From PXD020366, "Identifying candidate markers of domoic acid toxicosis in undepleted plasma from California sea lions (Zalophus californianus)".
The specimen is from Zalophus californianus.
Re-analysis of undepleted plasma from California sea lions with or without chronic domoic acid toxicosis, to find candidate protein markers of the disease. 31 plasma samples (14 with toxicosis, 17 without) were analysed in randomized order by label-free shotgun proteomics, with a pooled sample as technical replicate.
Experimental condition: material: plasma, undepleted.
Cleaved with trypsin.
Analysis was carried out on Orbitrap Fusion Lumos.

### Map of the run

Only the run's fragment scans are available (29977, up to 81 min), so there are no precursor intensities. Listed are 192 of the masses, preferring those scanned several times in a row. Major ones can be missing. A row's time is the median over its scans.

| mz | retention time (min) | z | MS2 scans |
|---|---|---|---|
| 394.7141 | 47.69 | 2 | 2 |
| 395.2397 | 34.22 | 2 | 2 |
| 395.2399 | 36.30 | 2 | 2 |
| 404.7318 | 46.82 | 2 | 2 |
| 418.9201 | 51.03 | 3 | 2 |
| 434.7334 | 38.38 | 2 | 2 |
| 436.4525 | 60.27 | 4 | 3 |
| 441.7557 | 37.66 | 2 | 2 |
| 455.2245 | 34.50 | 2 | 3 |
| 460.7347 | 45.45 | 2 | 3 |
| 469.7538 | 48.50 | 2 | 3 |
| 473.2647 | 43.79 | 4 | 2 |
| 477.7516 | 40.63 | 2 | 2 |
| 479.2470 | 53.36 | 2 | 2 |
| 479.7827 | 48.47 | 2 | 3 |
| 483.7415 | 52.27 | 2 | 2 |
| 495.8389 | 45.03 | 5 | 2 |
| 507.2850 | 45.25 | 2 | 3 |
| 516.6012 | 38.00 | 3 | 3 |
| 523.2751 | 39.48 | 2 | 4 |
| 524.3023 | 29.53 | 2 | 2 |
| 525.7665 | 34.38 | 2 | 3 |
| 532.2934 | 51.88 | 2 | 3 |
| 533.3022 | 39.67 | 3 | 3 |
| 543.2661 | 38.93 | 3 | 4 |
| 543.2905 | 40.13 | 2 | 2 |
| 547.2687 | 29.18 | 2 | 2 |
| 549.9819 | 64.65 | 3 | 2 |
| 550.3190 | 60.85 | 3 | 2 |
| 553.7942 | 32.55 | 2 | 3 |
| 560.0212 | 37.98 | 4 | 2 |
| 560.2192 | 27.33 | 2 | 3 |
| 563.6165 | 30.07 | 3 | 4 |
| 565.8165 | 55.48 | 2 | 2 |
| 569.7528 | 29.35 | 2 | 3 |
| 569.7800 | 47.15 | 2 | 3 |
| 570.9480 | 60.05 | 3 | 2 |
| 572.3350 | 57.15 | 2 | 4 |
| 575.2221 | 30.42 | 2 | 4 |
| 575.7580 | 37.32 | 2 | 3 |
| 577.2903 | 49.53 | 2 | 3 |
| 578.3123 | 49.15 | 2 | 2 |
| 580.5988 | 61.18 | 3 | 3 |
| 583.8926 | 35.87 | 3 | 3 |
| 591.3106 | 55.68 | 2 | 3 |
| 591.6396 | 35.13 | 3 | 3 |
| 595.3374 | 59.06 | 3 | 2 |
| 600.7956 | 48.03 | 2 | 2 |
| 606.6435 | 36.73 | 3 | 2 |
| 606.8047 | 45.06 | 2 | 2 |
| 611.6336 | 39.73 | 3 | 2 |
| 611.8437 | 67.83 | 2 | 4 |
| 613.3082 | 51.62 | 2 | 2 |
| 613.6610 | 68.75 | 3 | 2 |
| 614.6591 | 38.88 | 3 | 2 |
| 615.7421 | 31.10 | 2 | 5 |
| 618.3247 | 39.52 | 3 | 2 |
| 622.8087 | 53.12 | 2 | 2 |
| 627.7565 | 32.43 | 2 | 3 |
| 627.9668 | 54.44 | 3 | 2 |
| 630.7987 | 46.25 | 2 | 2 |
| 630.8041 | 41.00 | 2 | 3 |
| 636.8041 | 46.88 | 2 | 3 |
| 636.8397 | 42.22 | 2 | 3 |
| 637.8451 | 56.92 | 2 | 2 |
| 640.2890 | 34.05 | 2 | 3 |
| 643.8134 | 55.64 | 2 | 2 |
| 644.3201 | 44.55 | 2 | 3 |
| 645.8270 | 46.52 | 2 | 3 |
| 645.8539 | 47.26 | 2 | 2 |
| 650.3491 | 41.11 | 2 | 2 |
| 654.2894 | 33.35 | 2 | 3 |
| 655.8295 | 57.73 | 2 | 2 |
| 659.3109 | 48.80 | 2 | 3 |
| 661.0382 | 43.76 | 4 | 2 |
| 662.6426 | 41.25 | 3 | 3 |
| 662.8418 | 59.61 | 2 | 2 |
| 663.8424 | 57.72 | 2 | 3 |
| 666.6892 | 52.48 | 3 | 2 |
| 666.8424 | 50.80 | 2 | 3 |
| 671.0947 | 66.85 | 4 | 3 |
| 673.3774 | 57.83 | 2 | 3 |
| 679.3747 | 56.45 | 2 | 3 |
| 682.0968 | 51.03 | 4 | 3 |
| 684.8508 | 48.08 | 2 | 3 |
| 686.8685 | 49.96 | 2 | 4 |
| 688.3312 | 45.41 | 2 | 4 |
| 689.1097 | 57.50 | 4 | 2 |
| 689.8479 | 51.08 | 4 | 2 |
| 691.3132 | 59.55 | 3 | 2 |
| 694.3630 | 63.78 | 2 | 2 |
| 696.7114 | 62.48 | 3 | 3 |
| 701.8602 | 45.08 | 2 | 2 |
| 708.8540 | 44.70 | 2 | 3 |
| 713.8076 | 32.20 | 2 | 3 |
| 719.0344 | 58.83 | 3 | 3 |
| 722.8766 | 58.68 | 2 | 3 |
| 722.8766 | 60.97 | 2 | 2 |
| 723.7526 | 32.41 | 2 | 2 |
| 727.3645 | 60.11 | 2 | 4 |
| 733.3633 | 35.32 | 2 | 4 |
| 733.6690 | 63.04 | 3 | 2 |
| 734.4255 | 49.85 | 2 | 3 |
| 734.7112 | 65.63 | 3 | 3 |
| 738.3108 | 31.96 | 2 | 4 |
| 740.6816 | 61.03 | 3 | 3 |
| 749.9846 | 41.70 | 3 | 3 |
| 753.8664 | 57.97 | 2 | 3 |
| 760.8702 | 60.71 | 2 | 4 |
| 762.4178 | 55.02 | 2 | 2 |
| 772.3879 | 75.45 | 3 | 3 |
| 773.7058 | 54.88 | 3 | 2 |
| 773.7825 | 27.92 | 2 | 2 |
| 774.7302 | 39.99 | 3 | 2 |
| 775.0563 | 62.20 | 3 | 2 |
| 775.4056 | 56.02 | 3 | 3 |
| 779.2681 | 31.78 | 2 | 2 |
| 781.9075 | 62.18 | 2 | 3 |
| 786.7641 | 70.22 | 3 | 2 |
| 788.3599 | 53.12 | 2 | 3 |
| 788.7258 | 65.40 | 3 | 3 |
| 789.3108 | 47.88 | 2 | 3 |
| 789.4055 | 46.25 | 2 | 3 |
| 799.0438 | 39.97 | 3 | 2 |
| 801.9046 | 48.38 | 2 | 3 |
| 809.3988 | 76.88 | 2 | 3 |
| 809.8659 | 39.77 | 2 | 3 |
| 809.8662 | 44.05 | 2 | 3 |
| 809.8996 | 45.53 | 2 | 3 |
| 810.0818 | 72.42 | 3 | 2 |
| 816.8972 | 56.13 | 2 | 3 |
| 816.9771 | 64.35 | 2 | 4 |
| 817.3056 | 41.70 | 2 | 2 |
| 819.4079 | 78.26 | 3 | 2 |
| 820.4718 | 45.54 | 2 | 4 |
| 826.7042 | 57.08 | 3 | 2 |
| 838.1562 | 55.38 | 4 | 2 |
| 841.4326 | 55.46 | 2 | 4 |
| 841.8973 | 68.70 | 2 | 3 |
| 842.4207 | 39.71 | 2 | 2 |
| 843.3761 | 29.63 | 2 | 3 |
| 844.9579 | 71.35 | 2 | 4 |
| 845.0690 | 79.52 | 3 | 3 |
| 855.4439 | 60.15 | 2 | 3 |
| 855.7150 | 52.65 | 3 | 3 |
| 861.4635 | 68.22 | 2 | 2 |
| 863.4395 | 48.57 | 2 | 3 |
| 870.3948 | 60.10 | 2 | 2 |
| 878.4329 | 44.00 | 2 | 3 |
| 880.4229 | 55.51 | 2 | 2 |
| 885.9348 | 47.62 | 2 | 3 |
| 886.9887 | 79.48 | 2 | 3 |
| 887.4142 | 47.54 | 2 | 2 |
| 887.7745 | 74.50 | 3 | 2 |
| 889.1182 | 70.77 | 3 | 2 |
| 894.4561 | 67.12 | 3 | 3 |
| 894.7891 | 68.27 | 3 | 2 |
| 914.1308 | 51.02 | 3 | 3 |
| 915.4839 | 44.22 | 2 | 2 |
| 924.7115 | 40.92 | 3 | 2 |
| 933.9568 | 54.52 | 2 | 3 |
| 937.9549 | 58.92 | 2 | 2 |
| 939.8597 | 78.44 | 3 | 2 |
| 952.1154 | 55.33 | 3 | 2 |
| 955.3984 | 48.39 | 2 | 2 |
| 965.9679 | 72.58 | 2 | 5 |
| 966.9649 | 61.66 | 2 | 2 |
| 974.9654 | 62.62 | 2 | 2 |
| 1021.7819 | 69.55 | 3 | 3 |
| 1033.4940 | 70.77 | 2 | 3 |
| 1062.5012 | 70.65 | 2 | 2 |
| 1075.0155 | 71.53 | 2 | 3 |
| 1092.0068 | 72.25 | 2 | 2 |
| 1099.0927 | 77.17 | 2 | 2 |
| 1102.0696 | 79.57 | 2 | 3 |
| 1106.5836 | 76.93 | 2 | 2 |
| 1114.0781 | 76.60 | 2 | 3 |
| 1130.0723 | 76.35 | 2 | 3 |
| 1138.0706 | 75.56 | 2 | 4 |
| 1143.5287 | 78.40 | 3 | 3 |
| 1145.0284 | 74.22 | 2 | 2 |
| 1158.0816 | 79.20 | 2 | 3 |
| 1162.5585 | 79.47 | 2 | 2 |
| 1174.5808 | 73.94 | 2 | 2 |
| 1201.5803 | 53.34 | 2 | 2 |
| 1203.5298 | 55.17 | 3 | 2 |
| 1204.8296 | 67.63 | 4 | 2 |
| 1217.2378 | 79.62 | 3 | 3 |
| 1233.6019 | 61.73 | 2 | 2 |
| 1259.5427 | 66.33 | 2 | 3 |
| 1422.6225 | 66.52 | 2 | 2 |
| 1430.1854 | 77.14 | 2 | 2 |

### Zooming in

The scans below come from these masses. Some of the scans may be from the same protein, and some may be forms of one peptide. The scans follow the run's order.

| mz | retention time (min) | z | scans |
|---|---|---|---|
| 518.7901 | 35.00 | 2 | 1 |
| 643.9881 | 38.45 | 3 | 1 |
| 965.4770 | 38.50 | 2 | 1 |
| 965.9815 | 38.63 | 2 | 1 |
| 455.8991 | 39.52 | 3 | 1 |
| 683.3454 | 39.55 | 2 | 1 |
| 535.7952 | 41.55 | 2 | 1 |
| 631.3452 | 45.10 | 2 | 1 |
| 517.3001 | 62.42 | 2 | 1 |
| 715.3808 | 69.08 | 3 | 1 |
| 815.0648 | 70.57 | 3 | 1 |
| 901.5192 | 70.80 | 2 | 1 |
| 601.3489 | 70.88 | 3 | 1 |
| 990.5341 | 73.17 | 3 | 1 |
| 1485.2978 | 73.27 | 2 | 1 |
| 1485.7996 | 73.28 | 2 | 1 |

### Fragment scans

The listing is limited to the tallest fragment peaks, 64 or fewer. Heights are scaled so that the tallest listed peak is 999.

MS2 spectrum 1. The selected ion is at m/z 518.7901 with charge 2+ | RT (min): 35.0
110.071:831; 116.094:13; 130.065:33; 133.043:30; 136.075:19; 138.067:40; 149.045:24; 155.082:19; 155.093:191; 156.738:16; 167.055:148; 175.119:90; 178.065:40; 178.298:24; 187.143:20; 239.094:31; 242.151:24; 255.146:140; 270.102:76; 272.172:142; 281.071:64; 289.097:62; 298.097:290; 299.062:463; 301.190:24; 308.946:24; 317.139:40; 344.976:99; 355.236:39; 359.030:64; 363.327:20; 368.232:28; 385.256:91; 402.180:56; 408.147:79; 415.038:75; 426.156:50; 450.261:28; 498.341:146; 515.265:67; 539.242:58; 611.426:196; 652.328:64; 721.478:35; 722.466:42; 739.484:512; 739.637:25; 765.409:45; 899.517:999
Ion assignments:
- 110.071: imm H
- 133.043: imm C(cam)
- 175.119: y1
- 242.151: int. QL
- 255.146: y2-NH3
- 270.102: a2
- 272.172: y2
- 289.097: int. C(+57.02)Q
- 298.097: b2
- 355.236: int. QLL
- 368.232: y3-NH3
- 385.256: y3
- 402.180: int. C(+57.02)QL
- 408.147: b3-H2O
- 426.156: b3
- 450.261: y7++
- 498.341: y4
- 515.265: int. C(+57.02)QLL
- 539.242: b4
- 611.426: y5
- 652.328: b5
- 739.484: y6
- 765.409: b6
- 899.517: y7
Sequences that fit:
#1 HC(+57.02)QLLLPR: very high
From: Pregnancy zone protein-like isoform X1 (LOC113922136, A0A6J2D000)

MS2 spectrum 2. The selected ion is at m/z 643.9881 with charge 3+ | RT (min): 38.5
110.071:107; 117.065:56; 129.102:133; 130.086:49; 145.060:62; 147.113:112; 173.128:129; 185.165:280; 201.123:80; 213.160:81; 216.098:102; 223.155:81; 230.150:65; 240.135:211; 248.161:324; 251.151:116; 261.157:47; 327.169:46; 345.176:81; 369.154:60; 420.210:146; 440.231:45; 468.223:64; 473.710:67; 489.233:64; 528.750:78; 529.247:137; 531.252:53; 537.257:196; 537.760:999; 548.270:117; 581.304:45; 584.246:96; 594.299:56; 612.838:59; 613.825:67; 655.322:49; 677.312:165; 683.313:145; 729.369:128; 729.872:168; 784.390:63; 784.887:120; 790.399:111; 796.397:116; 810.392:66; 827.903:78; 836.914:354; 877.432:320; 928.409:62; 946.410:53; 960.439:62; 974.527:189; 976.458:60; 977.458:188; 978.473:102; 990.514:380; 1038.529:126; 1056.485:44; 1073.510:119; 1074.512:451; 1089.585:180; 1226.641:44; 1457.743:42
Ion assignments:
- 110.071: imm H
- 117.065: a2
- 129.102: y1-H2O
- 130.086: y1-NH3
- 145.060: b2
- 147.113: y1
- 173.128: int. SI-CO
- 185.165: int. VL-CO
- 201.123: int. SI
- 213.160: int. VL
- 216.098: int. SQ
- 230.150: a3
- 240.135: b3-H2O
- 248.161: y2
- 327.169: b4-H2O
- 345.176: b4
- 369.154: int. SGSH
- 420.210: y4
- 548.270: y5
- 613.825: y11++
- 677.312: y6
- 729.369: y14++
- 729.872: y14++ isotope
- 784.390: b16++
- 784.887: y15-NH3++
- 790.399: y7
- 827.903: y16-H2O++
- 836.914: y16++
- 877.432: y8
- 990.514: y9
- 1089.585: y10
- 1226.641: y11
- 1457.743: y14
Sequences that fit:
#1 GSISQSGSHVLSIEQGDTK: very high
From: Pregnancy zone protein-like isoform X1 (LOC113922136, A0A6J2D000)

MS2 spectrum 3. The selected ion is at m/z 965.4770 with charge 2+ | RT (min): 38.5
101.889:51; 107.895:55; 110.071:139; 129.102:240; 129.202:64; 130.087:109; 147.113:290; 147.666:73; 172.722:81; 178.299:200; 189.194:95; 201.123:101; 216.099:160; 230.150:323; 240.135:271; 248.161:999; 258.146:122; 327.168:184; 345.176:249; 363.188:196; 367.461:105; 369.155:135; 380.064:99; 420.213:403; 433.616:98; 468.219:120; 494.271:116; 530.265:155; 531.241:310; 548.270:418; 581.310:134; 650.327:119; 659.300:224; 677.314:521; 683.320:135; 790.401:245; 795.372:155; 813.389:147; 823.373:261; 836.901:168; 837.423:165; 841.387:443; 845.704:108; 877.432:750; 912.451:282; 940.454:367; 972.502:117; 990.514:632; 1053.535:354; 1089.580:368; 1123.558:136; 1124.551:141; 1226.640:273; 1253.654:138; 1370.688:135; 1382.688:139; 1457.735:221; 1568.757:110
The same neutral mass as scan 2, in a different charge state and at about the same time. Shared peaks include scan 2's y6, y7, y8, y9, y10, y11, y14 and y16++.
Ion assignments:
- 110.071: imm H
- 129.102: y1-H2O
- 130.087: y1-NH3
- 147.113: y1
- 201.123: int. SI
- 216.099: int. SQ
- 230.150: a3
- 240.135: b3-H2O
- 248.161: y2
- 258.146: b3
- 327.168: b4-H2O
- 345.176: b4
- 363.188: y3
- 369.155: int. SGSH
- 420.213: y4
- 530.265: y5-H2O
- 531.241: y5-NH3
- 548.270: y5
- 659.300: y6-H2O
- 677.314: y6
- 790.401: y7
- 813.389: a9
- 823.373: b9-H2O
- 836.901: y16++
- 841.387: b9
- 877.432: y8
- 912.451: a10
- 940.454: b10
- 972.502: y9-H2O
- 990.514: y9
- 1053.535: b11
- 1089.580: y10
- 1123.558: b12-NH3
- 1226.640: y11
- 1253.654: b13
- 1370.688: y13
- 1382.688: b14
- 1457.735: y14
- 1568.757: y15-NH3
Sequences that fit:
#1 GSISQSGSHVLSIEQGDTK: very high
From: Pregnancy zone protein-like isoform X1 (LOC113922136, A0A6J2D000)

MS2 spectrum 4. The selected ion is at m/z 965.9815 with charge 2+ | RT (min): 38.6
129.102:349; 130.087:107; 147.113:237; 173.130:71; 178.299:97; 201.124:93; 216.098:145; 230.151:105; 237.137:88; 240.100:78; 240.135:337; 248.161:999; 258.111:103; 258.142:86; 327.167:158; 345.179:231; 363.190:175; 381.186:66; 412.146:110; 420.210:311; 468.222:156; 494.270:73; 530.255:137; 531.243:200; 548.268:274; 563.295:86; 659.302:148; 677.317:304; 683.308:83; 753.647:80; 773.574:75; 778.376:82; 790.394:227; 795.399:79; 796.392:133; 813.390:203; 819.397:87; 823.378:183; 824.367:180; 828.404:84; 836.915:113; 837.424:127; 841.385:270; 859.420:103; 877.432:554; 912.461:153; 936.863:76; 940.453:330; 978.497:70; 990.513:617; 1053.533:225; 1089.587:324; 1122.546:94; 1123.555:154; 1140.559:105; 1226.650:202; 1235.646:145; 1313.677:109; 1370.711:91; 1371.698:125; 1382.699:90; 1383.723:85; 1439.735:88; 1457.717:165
Ion assignments:
- 129.102: y1-H2O
- 130.087: y1-NH3
- 147.113: y1
- 173.130: int. SI-CO
- 201.124: int. SI
- 216.098: int. SQ
- 230.151: a3
- 237.137: int. HV
- 240.100: int. EQ-H2O
- 240.135: b3-H2O
- 248.161: y2
- 258.111: int. EQ
- 258.142: b3
- 327.167: b4-H2O
- 345.179: b4
- 363.190: y3
- 420.210: y4
- 530.255: y5-H2O
- 531.243: y5-NH3
- 548.268: y5
- 659.302: y6-H2O
- 677.317: y6
- 790.394: y7
- 813.390: a9
- 823.378: b9-H2O
- 824.367: b9-NH3
- 828.404: y16-NH3++
- 836.915: y16++
- 837.424: y16++ isotope
- 841.385: b9
- 859.420: y8-H2O
- 877.432: y8
- 912.461: a10
- 940.453: b10
- 990.513: y9
- 1053.533: b11
- 1089.587: y10
- 1122.546: b12-H2O
- 1123.555: b12-NH3
- 1140.559: b12
- 1226.650: y11
- 1235.646: b13-H2O
- 1313.677: y12
- 1370.711: y13
- 1382.699: b14
- 1439.735: y14-H2O
- 1457.717: y14
Sequences that fit:
#1 GSISQSGSHVLSIEQGDTK isolated at M+1: very high
From: Pregnancy zone protein-like isoform X1 (LOC113922136, A0A6J2D000)

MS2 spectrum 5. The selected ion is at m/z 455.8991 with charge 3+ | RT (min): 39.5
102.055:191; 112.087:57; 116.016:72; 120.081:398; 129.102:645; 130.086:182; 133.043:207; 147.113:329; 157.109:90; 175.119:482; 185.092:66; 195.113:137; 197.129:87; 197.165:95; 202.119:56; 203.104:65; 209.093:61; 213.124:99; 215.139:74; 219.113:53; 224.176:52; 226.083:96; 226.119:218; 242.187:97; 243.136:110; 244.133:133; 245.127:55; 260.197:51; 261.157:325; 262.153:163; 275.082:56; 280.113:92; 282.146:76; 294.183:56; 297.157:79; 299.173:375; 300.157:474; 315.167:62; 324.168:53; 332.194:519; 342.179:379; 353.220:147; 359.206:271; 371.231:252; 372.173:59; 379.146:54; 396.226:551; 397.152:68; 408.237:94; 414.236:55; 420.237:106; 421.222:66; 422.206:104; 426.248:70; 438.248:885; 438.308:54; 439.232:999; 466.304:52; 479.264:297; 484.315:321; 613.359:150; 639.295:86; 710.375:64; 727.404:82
Ion assignments:
- 102.055: imm E
- 120.081: imm F
- 129.102: y1-H2O
- 130.086: y1-NH3
- 133.043: imm C(cam)
- 147.113: y1
- 224.176: b2-H2O
- 242.187: b2
- 244.133: y2-NH3
- 261.157: y2
- 315.167: y3-NH3
- 332.194: y3
- 353.220: b3-H2O
- 371.231: b3
- 379.146: int. C(+57.02)FA
- 466.304: b4-H2O
- 479.264: y4
- 484.315: b4
- 613.359: b5
- 639.295: y5
- 710.375: b6-NH3
- 727.404: b6
Sequences that fit:
#1 KLEIENC(+57.02)FANK: very high
From: Pregnancy zone protein-like isoform X1 (LOC113922136, A0A6J2D000)

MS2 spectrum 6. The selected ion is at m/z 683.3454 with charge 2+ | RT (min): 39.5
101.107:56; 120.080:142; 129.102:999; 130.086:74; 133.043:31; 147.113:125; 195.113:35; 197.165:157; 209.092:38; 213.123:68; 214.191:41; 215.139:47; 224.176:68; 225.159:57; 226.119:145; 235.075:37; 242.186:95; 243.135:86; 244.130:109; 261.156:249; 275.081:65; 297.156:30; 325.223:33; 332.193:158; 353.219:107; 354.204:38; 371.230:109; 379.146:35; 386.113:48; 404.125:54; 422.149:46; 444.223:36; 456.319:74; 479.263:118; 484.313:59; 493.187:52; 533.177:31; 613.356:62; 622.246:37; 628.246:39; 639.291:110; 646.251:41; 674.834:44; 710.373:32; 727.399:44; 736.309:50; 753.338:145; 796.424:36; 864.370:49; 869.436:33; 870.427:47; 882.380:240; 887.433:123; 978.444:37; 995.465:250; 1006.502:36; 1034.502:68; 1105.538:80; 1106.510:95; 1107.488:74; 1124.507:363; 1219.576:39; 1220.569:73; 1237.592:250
Same neutral mass as scan 5, at another charge and at about the same time. Shared peaks include that scan's b4, b5, b6, y1, y2, y3, y4 and y5.
Ion assignments:
- 101.107: a1
- 120.080: imm F
- 129.102: y1-H2O
- 130.086: y1-NH3
- 133.043: imm C(cam)
- 147.113: y1
- 214.191: a2
- 215.139: int. LE-CO
- 224.176: b2-H2O
- 225.159: b2-NH3
- 242.186: b2
- 243.135: int. LE
- 244.130: y2-NH3
- 261.156: y2
- 275.081: int. NC(+57.02)
- 332.193: y3
- 353.219: b3-H2O
- 354.204: b3-NH3
- 371.230: b3
- 379.146: int. C(+57.02)FA
- 386.113: int. ENC(+57.02)-H2O
- 404.125: int. ENC(+57.02)
- 422.149: int. NC(+57.02)F
- 444.223: b7++
- 456.319: a4
- 479.263: y4
- 484.313: b4
- 493.187: int. NC(+57.02)FA
- 613.356: b5
- 639.291: y5
- 674.834: p-NH3++
- 710.373: b6-NH3
- 727.399: b6
- 736.309: y6-NH3
- 753.338: y6
- 864.370: y7-H2O
- 882.380: y7
- 887.433: b7
- 978.444: y8-NH3
- 995.465: y8
- 1006.502: a8
- 1034.502: b8
- 1105.538: b9
- 1107.488: y9-NH3
- 1124.507: y9
- 1219.576: b10
- 1220.569: y10-NH3
- 1237.592: y10
Sequences that fit:
#1 KLEIENC(+57.02)FANK: very high
From: Pregnancy zone protein-like isoform X1 (LOC113922136, A0A6J2D000)

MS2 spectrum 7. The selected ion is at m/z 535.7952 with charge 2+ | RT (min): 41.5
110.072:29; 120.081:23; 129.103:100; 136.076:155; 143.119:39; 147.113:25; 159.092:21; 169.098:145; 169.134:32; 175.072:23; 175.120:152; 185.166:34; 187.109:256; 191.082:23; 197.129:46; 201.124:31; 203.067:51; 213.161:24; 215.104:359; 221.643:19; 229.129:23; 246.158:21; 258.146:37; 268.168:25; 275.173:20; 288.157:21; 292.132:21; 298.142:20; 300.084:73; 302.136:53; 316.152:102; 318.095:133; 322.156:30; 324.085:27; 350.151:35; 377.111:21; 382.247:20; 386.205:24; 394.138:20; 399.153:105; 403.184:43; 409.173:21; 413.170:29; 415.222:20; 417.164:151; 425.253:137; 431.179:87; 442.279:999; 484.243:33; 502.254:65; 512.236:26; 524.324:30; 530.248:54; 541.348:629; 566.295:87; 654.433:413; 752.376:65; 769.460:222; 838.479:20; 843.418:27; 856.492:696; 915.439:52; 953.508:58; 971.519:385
Ion assignments:
- 169.134: int. VP-CO
- 175.072: int. DS-CO
- 175.120: y1
- 185.166: int. IV-CO
- 187.109: a2
- 197.129: int. VP
- 203.067: int. DS
- 213.161: int. IV
- 215.104: b2
- 229.129: y2-NH3
- 246.158: y2
- 268.168: int. PVA
- 298.142: int. SDI-H2O
- 300.084: int. DSD-H2O
- 302.136: b3
- 316.152: int. SDI
- 318.095: int. DSD
- 399.153: b4-H2O
- 415.222: int. SDIV
- 417.164: b4
- 425.253: y4-NH3
- 431.179: int. DSDI
- 442.279: y4
- 502.254: a5
- 512.236: b5-H2O
- 524.324: y5-NH3
- 530.248: b5
- 541.348: y5
- 654.433: y6
- 769.460: y7
- 838.479: y8-H2O
- 856.492: y8
- 953.508: y9-H2O
- 971.519: y9
Sequences that fit:
#1 VDSDIVPVAR: very high
From: Pregnancy zone protein-like isoform X1 (LOC113922136, A0A6J2D000)

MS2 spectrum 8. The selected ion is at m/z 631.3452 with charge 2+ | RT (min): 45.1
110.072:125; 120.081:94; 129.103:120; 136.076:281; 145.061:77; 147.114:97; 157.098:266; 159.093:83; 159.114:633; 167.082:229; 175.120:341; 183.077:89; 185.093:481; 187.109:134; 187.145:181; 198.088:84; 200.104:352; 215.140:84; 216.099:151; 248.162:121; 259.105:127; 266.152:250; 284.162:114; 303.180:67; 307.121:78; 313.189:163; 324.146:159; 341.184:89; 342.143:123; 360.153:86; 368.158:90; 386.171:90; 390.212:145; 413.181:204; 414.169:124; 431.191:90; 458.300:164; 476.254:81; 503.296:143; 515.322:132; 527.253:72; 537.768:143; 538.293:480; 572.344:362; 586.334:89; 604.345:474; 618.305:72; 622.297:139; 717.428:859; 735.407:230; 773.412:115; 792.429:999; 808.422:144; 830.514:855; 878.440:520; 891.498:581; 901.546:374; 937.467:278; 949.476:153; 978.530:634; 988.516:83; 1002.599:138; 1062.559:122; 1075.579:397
Ion assignments:
- 129.103: y1-H2O
- 136.076: imm Y
- 147.114: y1
- 159.114: a2
- 187.109: b2
- 248.162: y2
- 266.152: b3-H2O
- 284.162: b3
- 341.184: int. PSVG
- 458.300: y4
- 515.322: y5
- 538.293: y11++
- 572.344: y6
- 735.407: y7
- 792.429: y8
- 891.498: y9
- 978.530: y10
- 1075.579: y11
Sequences that fit:
#1 SVPSVGYGGPLTK: very high
From: Pregnancy zone protein-like isoform X1 (LOC113922136, A0A6J2D000)

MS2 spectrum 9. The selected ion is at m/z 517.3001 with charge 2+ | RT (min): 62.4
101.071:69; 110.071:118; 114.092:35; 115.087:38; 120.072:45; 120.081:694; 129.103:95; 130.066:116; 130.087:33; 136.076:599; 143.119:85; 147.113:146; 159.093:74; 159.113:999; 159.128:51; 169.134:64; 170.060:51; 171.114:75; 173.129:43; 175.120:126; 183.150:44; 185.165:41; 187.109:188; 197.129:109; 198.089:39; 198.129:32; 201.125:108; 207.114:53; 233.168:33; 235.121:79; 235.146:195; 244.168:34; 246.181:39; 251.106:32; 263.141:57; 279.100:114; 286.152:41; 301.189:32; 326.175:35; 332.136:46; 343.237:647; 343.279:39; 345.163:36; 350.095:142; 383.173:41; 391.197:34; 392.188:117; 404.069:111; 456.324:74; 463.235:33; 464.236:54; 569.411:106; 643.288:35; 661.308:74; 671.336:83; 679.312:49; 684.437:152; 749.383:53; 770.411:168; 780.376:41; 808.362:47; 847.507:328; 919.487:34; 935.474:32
Ion assignments:
- 129.103: y1-H2O
- 130.087: y1-NH3
- 136.076: imm Y
- 147.113: y1
- 159.113: a2
- 169.134: int. PV-CO
- 187.109: b2
- 197.129: int. PV
- 235.146: int. VY-CO
- 246.181: y2
- 251.106: int. YD-CO
- 263.141: int. VY
- 279.100: int. YD
- 343.237: y3
- 392.188: int. YDL
- 456.324: y4
- 569.411: y5
- 684.437: y6
- 770.411: b7-H2O
- 847.507: y7
Sequences that fit:
#1 SVYDLLPVK: very high
From: Pregnancy zone protein-like isoform X1 (LOC113922136, A0A6J2D000)

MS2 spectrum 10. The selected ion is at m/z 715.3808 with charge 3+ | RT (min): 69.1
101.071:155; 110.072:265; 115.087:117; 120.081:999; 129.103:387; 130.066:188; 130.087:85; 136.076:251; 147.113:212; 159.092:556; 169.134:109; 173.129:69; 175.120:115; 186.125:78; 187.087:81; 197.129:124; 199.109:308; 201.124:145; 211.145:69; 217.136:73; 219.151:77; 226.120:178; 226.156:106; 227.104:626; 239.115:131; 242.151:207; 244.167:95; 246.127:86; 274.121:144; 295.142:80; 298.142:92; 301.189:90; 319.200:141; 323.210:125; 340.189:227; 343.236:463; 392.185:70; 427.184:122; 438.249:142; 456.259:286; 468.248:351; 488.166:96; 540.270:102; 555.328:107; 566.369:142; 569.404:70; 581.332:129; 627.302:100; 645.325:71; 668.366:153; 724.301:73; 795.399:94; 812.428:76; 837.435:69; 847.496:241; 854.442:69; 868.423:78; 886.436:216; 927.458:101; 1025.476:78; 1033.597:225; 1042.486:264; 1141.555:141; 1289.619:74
Compared with scan 9, this peptide measures about 1110.53 Da heavier. Shared peaks include that scan's y1, y3, y5 and y7.
Ion assignments:
- 101.071: imm Q
- 129.103: y1-H2O
- 130.087: y1-NH3
- 136.076: imm Y
- 147.113: y1
- 343.236: y3
- 569.404: y5
- 581.332: y10++
- 847.496: y7
- 868.423: b8-H2O
- 886.436: b8
- 1033.597: y9
Sequences that fit:
#1 MKPEAELSPQSVYDLLPVK: high
From: Pregnancy zone protein-like isoform X1 (LOC113922136, A0A6J2D000)

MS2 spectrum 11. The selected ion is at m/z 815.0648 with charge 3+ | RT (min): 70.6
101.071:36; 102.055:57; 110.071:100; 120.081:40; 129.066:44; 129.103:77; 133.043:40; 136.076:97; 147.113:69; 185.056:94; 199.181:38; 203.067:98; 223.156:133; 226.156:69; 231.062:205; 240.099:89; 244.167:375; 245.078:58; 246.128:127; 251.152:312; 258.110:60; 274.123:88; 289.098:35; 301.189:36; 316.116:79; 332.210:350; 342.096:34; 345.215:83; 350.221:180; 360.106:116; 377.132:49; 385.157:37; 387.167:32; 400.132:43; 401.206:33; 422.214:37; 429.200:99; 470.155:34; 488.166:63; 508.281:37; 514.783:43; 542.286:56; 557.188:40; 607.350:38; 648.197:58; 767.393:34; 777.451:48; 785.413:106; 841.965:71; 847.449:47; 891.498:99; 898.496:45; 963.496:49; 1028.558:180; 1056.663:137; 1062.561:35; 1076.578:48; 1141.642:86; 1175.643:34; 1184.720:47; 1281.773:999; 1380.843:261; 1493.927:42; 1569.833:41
Ion assignments:
- 101.071: imm Q
- 102.055: imm E
- 110.071: imm H
- 129.103: y1-H2O
- 133.043: imm C(cam)
- 136.076: imm Y
- 147.113: y1
- 203.067: a2
- 226.156: y2-H2O
- 231.062: b2
- 244.167: y2
- 246.128: y4-NH3++
- 316.116: int. AED
- 342.096: b3-H2O
- 345.215: y3
- 360.106: b3
- 422.214: int. IHNG
- 429.200: int. IAED
- 470.155: b4-H2O
- 488.166: b4
- 508.281: y4
- 514.783: y9++
- 607.350: y5
- 648.197: b5
- 777.451: y7
- 841.965: y15++
- 891.498: y8
- 1028.558: y9
- 1141.642: y10
- 1569.833: y14
Sequences that fit:
#1 DDEQC(+57.02)IIAEDIIHNGIVYTPK: very high
From: Pregnancy zone protein-like isoform X1 (LOC113922136, A0A6J2D000)

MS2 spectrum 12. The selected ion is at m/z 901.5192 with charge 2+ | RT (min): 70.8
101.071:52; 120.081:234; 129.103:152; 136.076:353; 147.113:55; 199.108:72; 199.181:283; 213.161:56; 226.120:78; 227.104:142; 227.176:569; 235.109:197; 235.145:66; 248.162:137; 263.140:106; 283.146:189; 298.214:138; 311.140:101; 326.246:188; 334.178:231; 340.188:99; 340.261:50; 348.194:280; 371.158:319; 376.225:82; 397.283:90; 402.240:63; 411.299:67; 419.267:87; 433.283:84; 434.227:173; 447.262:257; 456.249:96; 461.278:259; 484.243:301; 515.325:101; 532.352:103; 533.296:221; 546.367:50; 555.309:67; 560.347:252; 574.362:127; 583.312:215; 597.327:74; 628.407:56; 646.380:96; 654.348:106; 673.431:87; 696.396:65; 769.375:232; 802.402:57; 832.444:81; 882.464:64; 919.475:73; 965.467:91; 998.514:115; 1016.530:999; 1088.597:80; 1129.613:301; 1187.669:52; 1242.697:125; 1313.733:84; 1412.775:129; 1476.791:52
Ion assignments:
- 129.103: y1-H2O
- 136.076: imm Y
- 147.113: y1
- 199.181: a2
- 213.161: int. LV
- 227.176: b2
- 235.109: int. YA
- 235.145: int. VY-CO
- 248.162: y2
- 263.140: int. VY
- 298.214: int. AIL
- 326.246: b3
- 334.178: int. VYA
- 348.194: int. YAI
- 371.158: int. PSGE
- 376.225: int. LVY
- 434.227: y4
- 447.262: int. LVYA
- 461.278: int. YAIL
- 484.243: int. PSGEI
- 532.352: a5
- 533.296: y5
- 560.347: b5
- 583.312: int. PSGEIV
- 646.380: y6
- 673.431: b6
- 832.444: y8
- 919.475: y9
- 998.514: y10-H2O
- 1016.530: y10
- 1129.613: y11
- 1242.697: y12
- 1313.733: y13
- 1476.791: y14
Sequences that fit:
#1 LLVYAILPSGEIVADTK: very high
From: Pregnancy zone protein-like isoform X1 (LOC113922136, A0A6J2D000)

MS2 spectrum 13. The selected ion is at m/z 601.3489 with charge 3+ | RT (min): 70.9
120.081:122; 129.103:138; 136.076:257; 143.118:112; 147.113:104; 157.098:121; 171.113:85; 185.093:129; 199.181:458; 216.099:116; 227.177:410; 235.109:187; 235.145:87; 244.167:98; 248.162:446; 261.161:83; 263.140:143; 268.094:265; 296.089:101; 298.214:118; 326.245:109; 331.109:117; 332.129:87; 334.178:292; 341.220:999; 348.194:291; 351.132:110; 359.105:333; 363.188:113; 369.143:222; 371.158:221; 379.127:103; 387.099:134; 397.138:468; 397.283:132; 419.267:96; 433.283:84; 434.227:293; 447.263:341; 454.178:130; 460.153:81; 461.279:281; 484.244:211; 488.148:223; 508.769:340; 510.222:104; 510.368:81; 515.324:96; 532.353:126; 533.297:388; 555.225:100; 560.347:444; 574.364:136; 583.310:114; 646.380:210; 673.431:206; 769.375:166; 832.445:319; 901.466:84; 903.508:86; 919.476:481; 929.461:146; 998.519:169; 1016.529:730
The same neutral mass as scan 12, at another charge and at about the same time. The peaks in common include scan 12's y1, y2, y4, y5, y6, y8, y9 and y10.
Ion assignments:
- 129.103: y1-H2O
- 136.076: imm Y
- 143.118: int. VA-CO
- 147.113: y1
- 157.098: int. PS-CO
- 171.113: int. VA
- 185.093: int. PS
- 199.181: a2
- 227.177: b2
- 235.109: int. YA
- 235.145: int. VY-CO
- 248.162: y2
- 263.140: int. VY
- 298.214: int. AIL
- 326.245: b3
- 334.178: int. VYA
- 348.194: int. YAI
- 363.188: y3
- 371.158: int. PSGE
- 434.227: y4
- 447.263: int. LVYA
- 461.279: int. YAIL
- 484.244: int. PSGEI
- 508.769: y10++
- 532.353: a5
- 533.297: y5
- 560.347: b5
- 583.310: int. PSGEIV
- 646.380: y6
- 673.431: b6
- 832.445: y8
- 901.466: y9-H2O
- 919.476: y9
- 998.519: y10-H2O
- 1016.529: y10
Sequences that fit:
#1 LLVYAILPSGEIVADTK: very high
From: Pregnancy zone protein-like isoform X1 (LOC113922136, A0A6J2D000)

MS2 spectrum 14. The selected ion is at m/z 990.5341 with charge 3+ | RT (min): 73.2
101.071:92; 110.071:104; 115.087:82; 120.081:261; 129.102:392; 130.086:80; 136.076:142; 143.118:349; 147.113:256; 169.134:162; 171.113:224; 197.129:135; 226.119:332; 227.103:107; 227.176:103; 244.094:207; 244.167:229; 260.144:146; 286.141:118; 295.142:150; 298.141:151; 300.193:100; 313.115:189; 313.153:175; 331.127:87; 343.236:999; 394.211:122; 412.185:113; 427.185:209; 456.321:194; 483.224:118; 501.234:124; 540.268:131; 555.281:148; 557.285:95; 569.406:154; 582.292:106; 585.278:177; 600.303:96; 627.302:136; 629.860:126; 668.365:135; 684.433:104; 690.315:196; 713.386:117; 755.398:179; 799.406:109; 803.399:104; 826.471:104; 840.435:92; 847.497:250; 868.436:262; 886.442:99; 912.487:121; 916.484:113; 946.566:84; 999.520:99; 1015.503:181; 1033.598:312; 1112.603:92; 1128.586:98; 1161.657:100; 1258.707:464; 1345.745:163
Against scan 10, this peptide measures about 825.46 Da heavier. Shared peaks include scan 10's y1, y3, y5, y7 and y9.
Ion assignments:
- 101.071: imm Q
- 129.102: y1-H2O
- 130.086: y1-NH3
- 136.076: imm Y
- 143.118: a2
- 147.113: y1
- 169.134: int. PV-CO
- 171.113: b2
- 197.129: int. PV
- 226.119: int. PQ
- 227.103: int. PE
- 227.176: int. LL
- 244.094: int. DQ
- 260.144: int. MK
- 286.141: b3
- 295.142: int. SPQ-H2O
- 298.141: int. PEA
- 300.193: int. SVL
- 313.115: int. DQS-H2O
- 313.153: int. SPQ
- 331.127: int. DQS
- 343.236: y3
- 427.185: int. PEAE
- 456.321: y4
- 483.224: b5-H2O
- 501.234: b5
- 540.268: int. PEAEL
- 569.406: y5
- 582.292: b6-H2O
- 600.303: b6
- 627.302: int. PEAELS
- 629.860: y11++
- 684.433: y6
- 690.315: int. PQSVYD
- 713.386: b7
- 826.471: b8
- 847.497: y7
- 946.566: y8
- 1033.598: y9
- 1161.657: y10
- 1258.707: y11
- 1345.745: y12
Sequences that fit:
#1 AVDQSVLLMKPEAELSPQSVYDLLPVK: very high
From: Pregnancy zone protein-like isoform X1 (LOC113922136, A0A6J2D000)

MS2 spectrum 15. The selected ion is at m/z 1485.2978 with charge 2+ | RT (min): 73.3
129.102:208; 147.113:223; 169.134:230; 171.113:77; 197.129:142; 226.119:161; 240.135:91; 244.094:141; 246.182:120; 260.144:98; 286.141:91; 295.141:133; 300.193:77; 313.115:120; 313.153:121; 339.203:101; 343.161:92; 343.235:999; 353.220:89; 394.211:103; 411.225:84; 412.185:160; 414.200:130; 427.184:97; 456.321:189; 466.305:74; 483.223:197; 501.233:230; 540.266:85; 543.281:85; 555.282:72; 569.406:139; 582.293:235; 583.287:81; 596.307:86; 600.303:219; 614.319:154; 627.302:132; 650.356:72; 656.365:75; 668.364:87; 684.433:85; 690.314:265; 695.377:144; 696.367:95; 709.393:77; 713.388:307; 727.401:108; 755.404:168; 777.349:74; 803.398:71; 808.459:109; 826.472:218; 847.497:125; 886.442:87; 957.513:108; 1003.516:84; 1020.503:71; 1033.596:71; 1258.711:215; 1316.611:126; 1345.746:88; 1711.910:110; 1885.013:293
Same neutral mass as scan 14, at another charge and at about the same time. The peaks in common include scan 14's y3, y4, y5, y6, y7, y9, y11 and y12.
Ion assignments:
- 129.102: y1-H2O
- 147.113: y1
- 169.134: int. PV-CO
- 171.113: b2
- 197.129: int. PV
- 226.119: int. PQ
- 244.094: int. DQ
- 246.182: y2
- 260.144: int. MK
- 286.141: b3
- 295.141: int. SPQ-H2O
- 300.193: int. SVL
- 313.153: int. SPQ
- 343.161: int. VDQ
- 343.235: y3
- 414.200: b4
- 427.184: int. PEAE
- 456.321: y4
- 483.223: b5-H2O
- 501.233: b5
- 540.266: int. PEAEL
- 569.406: y5
- 582.293: b6-H2O
- 600.303: b6
- 627.302: int. PEAELS
- 684.433: y6
- 690.314: int. PQSVYD
- 695.377: b7-H2O
- 696.367: b7-NH3
- 713.388: b7
- 808.459: b8-H2O
- 826.472: b8
- 847.497: y7
- 957.513: b9
- 1003.516: b19-H2O++
- 1033.596: y9
- 1258.711: y11
- 1345.746: y12
- 1711.910: b16
- 1885.013: y17
Sequences that fit:
#1 AVDQSVLLMKPEAELSPQSVYDLLPVK: very high
From: Pregnancy zone protein-like isoform X1 (LOC113922136, A0A6J2D000)

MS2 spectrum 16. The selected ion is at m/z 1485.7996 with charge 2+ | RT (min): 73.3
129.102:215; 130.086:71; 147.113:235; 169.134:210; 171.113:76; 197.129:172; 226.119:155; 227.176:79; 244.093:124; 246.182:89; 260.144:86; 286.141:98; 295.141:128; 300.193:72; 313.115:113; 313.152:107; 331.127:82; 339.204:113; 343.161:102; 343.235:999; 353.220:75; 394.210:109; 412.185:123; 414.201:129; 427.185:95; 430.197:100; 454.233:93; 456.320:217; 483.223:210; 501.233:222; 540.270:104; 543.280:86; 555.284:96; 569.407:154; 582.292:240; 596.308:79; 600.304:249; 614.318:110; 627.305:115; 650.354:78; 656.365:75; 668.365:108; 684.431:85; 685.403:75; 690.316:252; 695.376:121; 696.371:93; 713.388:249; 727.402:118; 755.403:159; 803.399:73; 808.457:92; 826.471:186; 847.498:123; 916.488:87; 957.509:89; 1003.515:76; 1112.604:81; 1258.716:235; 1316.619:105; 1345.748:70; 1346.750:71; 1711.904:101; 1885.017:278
Ion assignments:
- 129.102: y1-H2O
- 130.086: y1-NH3
- 147.113: y1
- 169.134: int. PV-CO
- 171.113: b2
- 197.129: int. PV
- 226.119: int. PQ
- 227.176: int. LL
- 244.093: int. DQ
- 246.182: y2
- 260.144: int. MK
- 286.141: b3
- 295.141: int. SPQ-H2O
- 300.193: int. SVL
- 313.115: int. DQS-H2O
- 313.152: int. SPQ
- 331.127: int. DQS
- 343.161: int. VDQ
- 343.235: y3
- 414.201: b4
- 427.185: int. PEAE
- 430.197: int. VDQS
- 456.320: y4
- 483.223: b5-H2O
- 501.233: b5
- 540.270: int. PEAEL
- 569.407: y5
- 582.292: b6-H2O
- 600.304: b6
- 627.305: int. PEAELS
- 684.431: y6
- 690.316: int. PQSVYD
- 695.376: b7-H2O
- 696.371: b7-NH3
- 713.388: b7
- 808.457: b8-H2O
- 826.471: b8
- 847.498: y7
- 957.509: b9
- 1003.515: b19-H2O++
- 1258.716: y11
- 1345.748: y12
- 1346.750: y12 isotope
- 1711.904: b16
- 1885.017: y17
Sequences that fit:
#1 AVDQSVLLMKPEAELSPQSVYDLLPVK isolated at M+1: very high
From: Pregnancy zone protein-like isoform X1 (LOC113922136, A0A6J2D000)

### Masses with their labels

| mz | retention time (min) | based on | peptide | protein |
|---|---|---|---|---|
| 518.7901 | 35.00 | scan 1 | HC(+57.02)QLLLPR | Pregnancy zone protein-like isoform X1 (A0A6J2D000) |
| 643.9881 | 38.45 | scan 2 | GSISQSGSHVLSIEQGDTK | Pregnancy zone protein-like isoform X1 (A0A6J2D000) |
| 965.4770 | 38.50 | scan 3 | GSISQSGSHVLSIEQGDTK | Pregnancy zone protein-like isoform X1 (A0A6J2D000) |
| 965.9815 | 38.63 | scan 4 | GSISQSGSHVLSIEQGDTK isolated at M+1 | Pregnancy zone protein-like isoform X1 (A0A6J2D000) |
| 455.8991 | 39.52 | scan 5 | KLEIENC(+57.02)FANK | Pregnancy zone protein-like isoform X1 (A0A6J2D000) |
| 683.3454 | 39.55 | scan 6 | KLEIENC(+57.02)FANK | Pregnancy zone protein-like isoform X1 (A0A6J2D000) |
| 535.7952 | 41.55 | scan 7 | VDSDIVPVAR | Pregnancy zone protein-like isoform X1 (A0A6J2D000) |
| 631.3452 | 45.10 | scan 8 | SVPSVGYGGPLTK | Pregnancy zone protein-like isoform X1 (A0A6J2D000) |
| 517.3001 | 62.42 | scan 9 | SVYDLLPVK | Pregnancy zone protein-like isoform X1 (A0A6J2D000) |
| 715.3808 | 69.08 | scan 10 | MKPEAELSPQSVYDLLPVK | Pregnancy zone protein-like isoform X1 (A0A6J2D000) |
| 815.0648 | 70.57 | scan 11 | DDEQC(+57.02)IIAEDIIHNGIVYTPK | Pregnancy zone protein-like isoform X1 (A0A6J2D000) |
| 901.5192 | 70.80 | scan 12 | LLVYAILPSGEIVADTK | Pregnancy zone protein-like isoform X1 (A0A6J2D000) |
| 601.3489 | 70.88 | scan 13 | LLVYAILPSGEIVADTK | Pregnancy zone protein-like isoform X1 (A0A6J2D000) |
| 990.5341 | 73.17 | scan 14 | AVDQSVLLMKPEAELSPQSVYDLLPVK | Pregnancy zone protein-like isoform X1 (A0A6J2D000) |
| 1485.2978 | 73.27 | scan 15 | AVDQSVLLMKPEAELSPQSVYDLLPVK | Pregnancy zone protein-like isoform X1 (A0A6J2D000) |
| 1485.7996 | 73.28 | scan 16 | AVDQSVLLMKPEAELSPQSVYDLLPVK isolated at M+1 | Pregnancy zone protein-like isoform X1 (A0A6J2D000) |

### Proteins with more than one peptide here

- Scans 1, 2, 3, 4, 5, 6, 7, 8, 9, 10, 11, 12, 13, 14, 15 and 16: 10 peptides of Pregnancy zone protein-like isoform X1 (LOC113922136, A0A6J2D000). These scans cover residues 501-519, 528-565, 597-657 and 685-692 of its 1478 residues.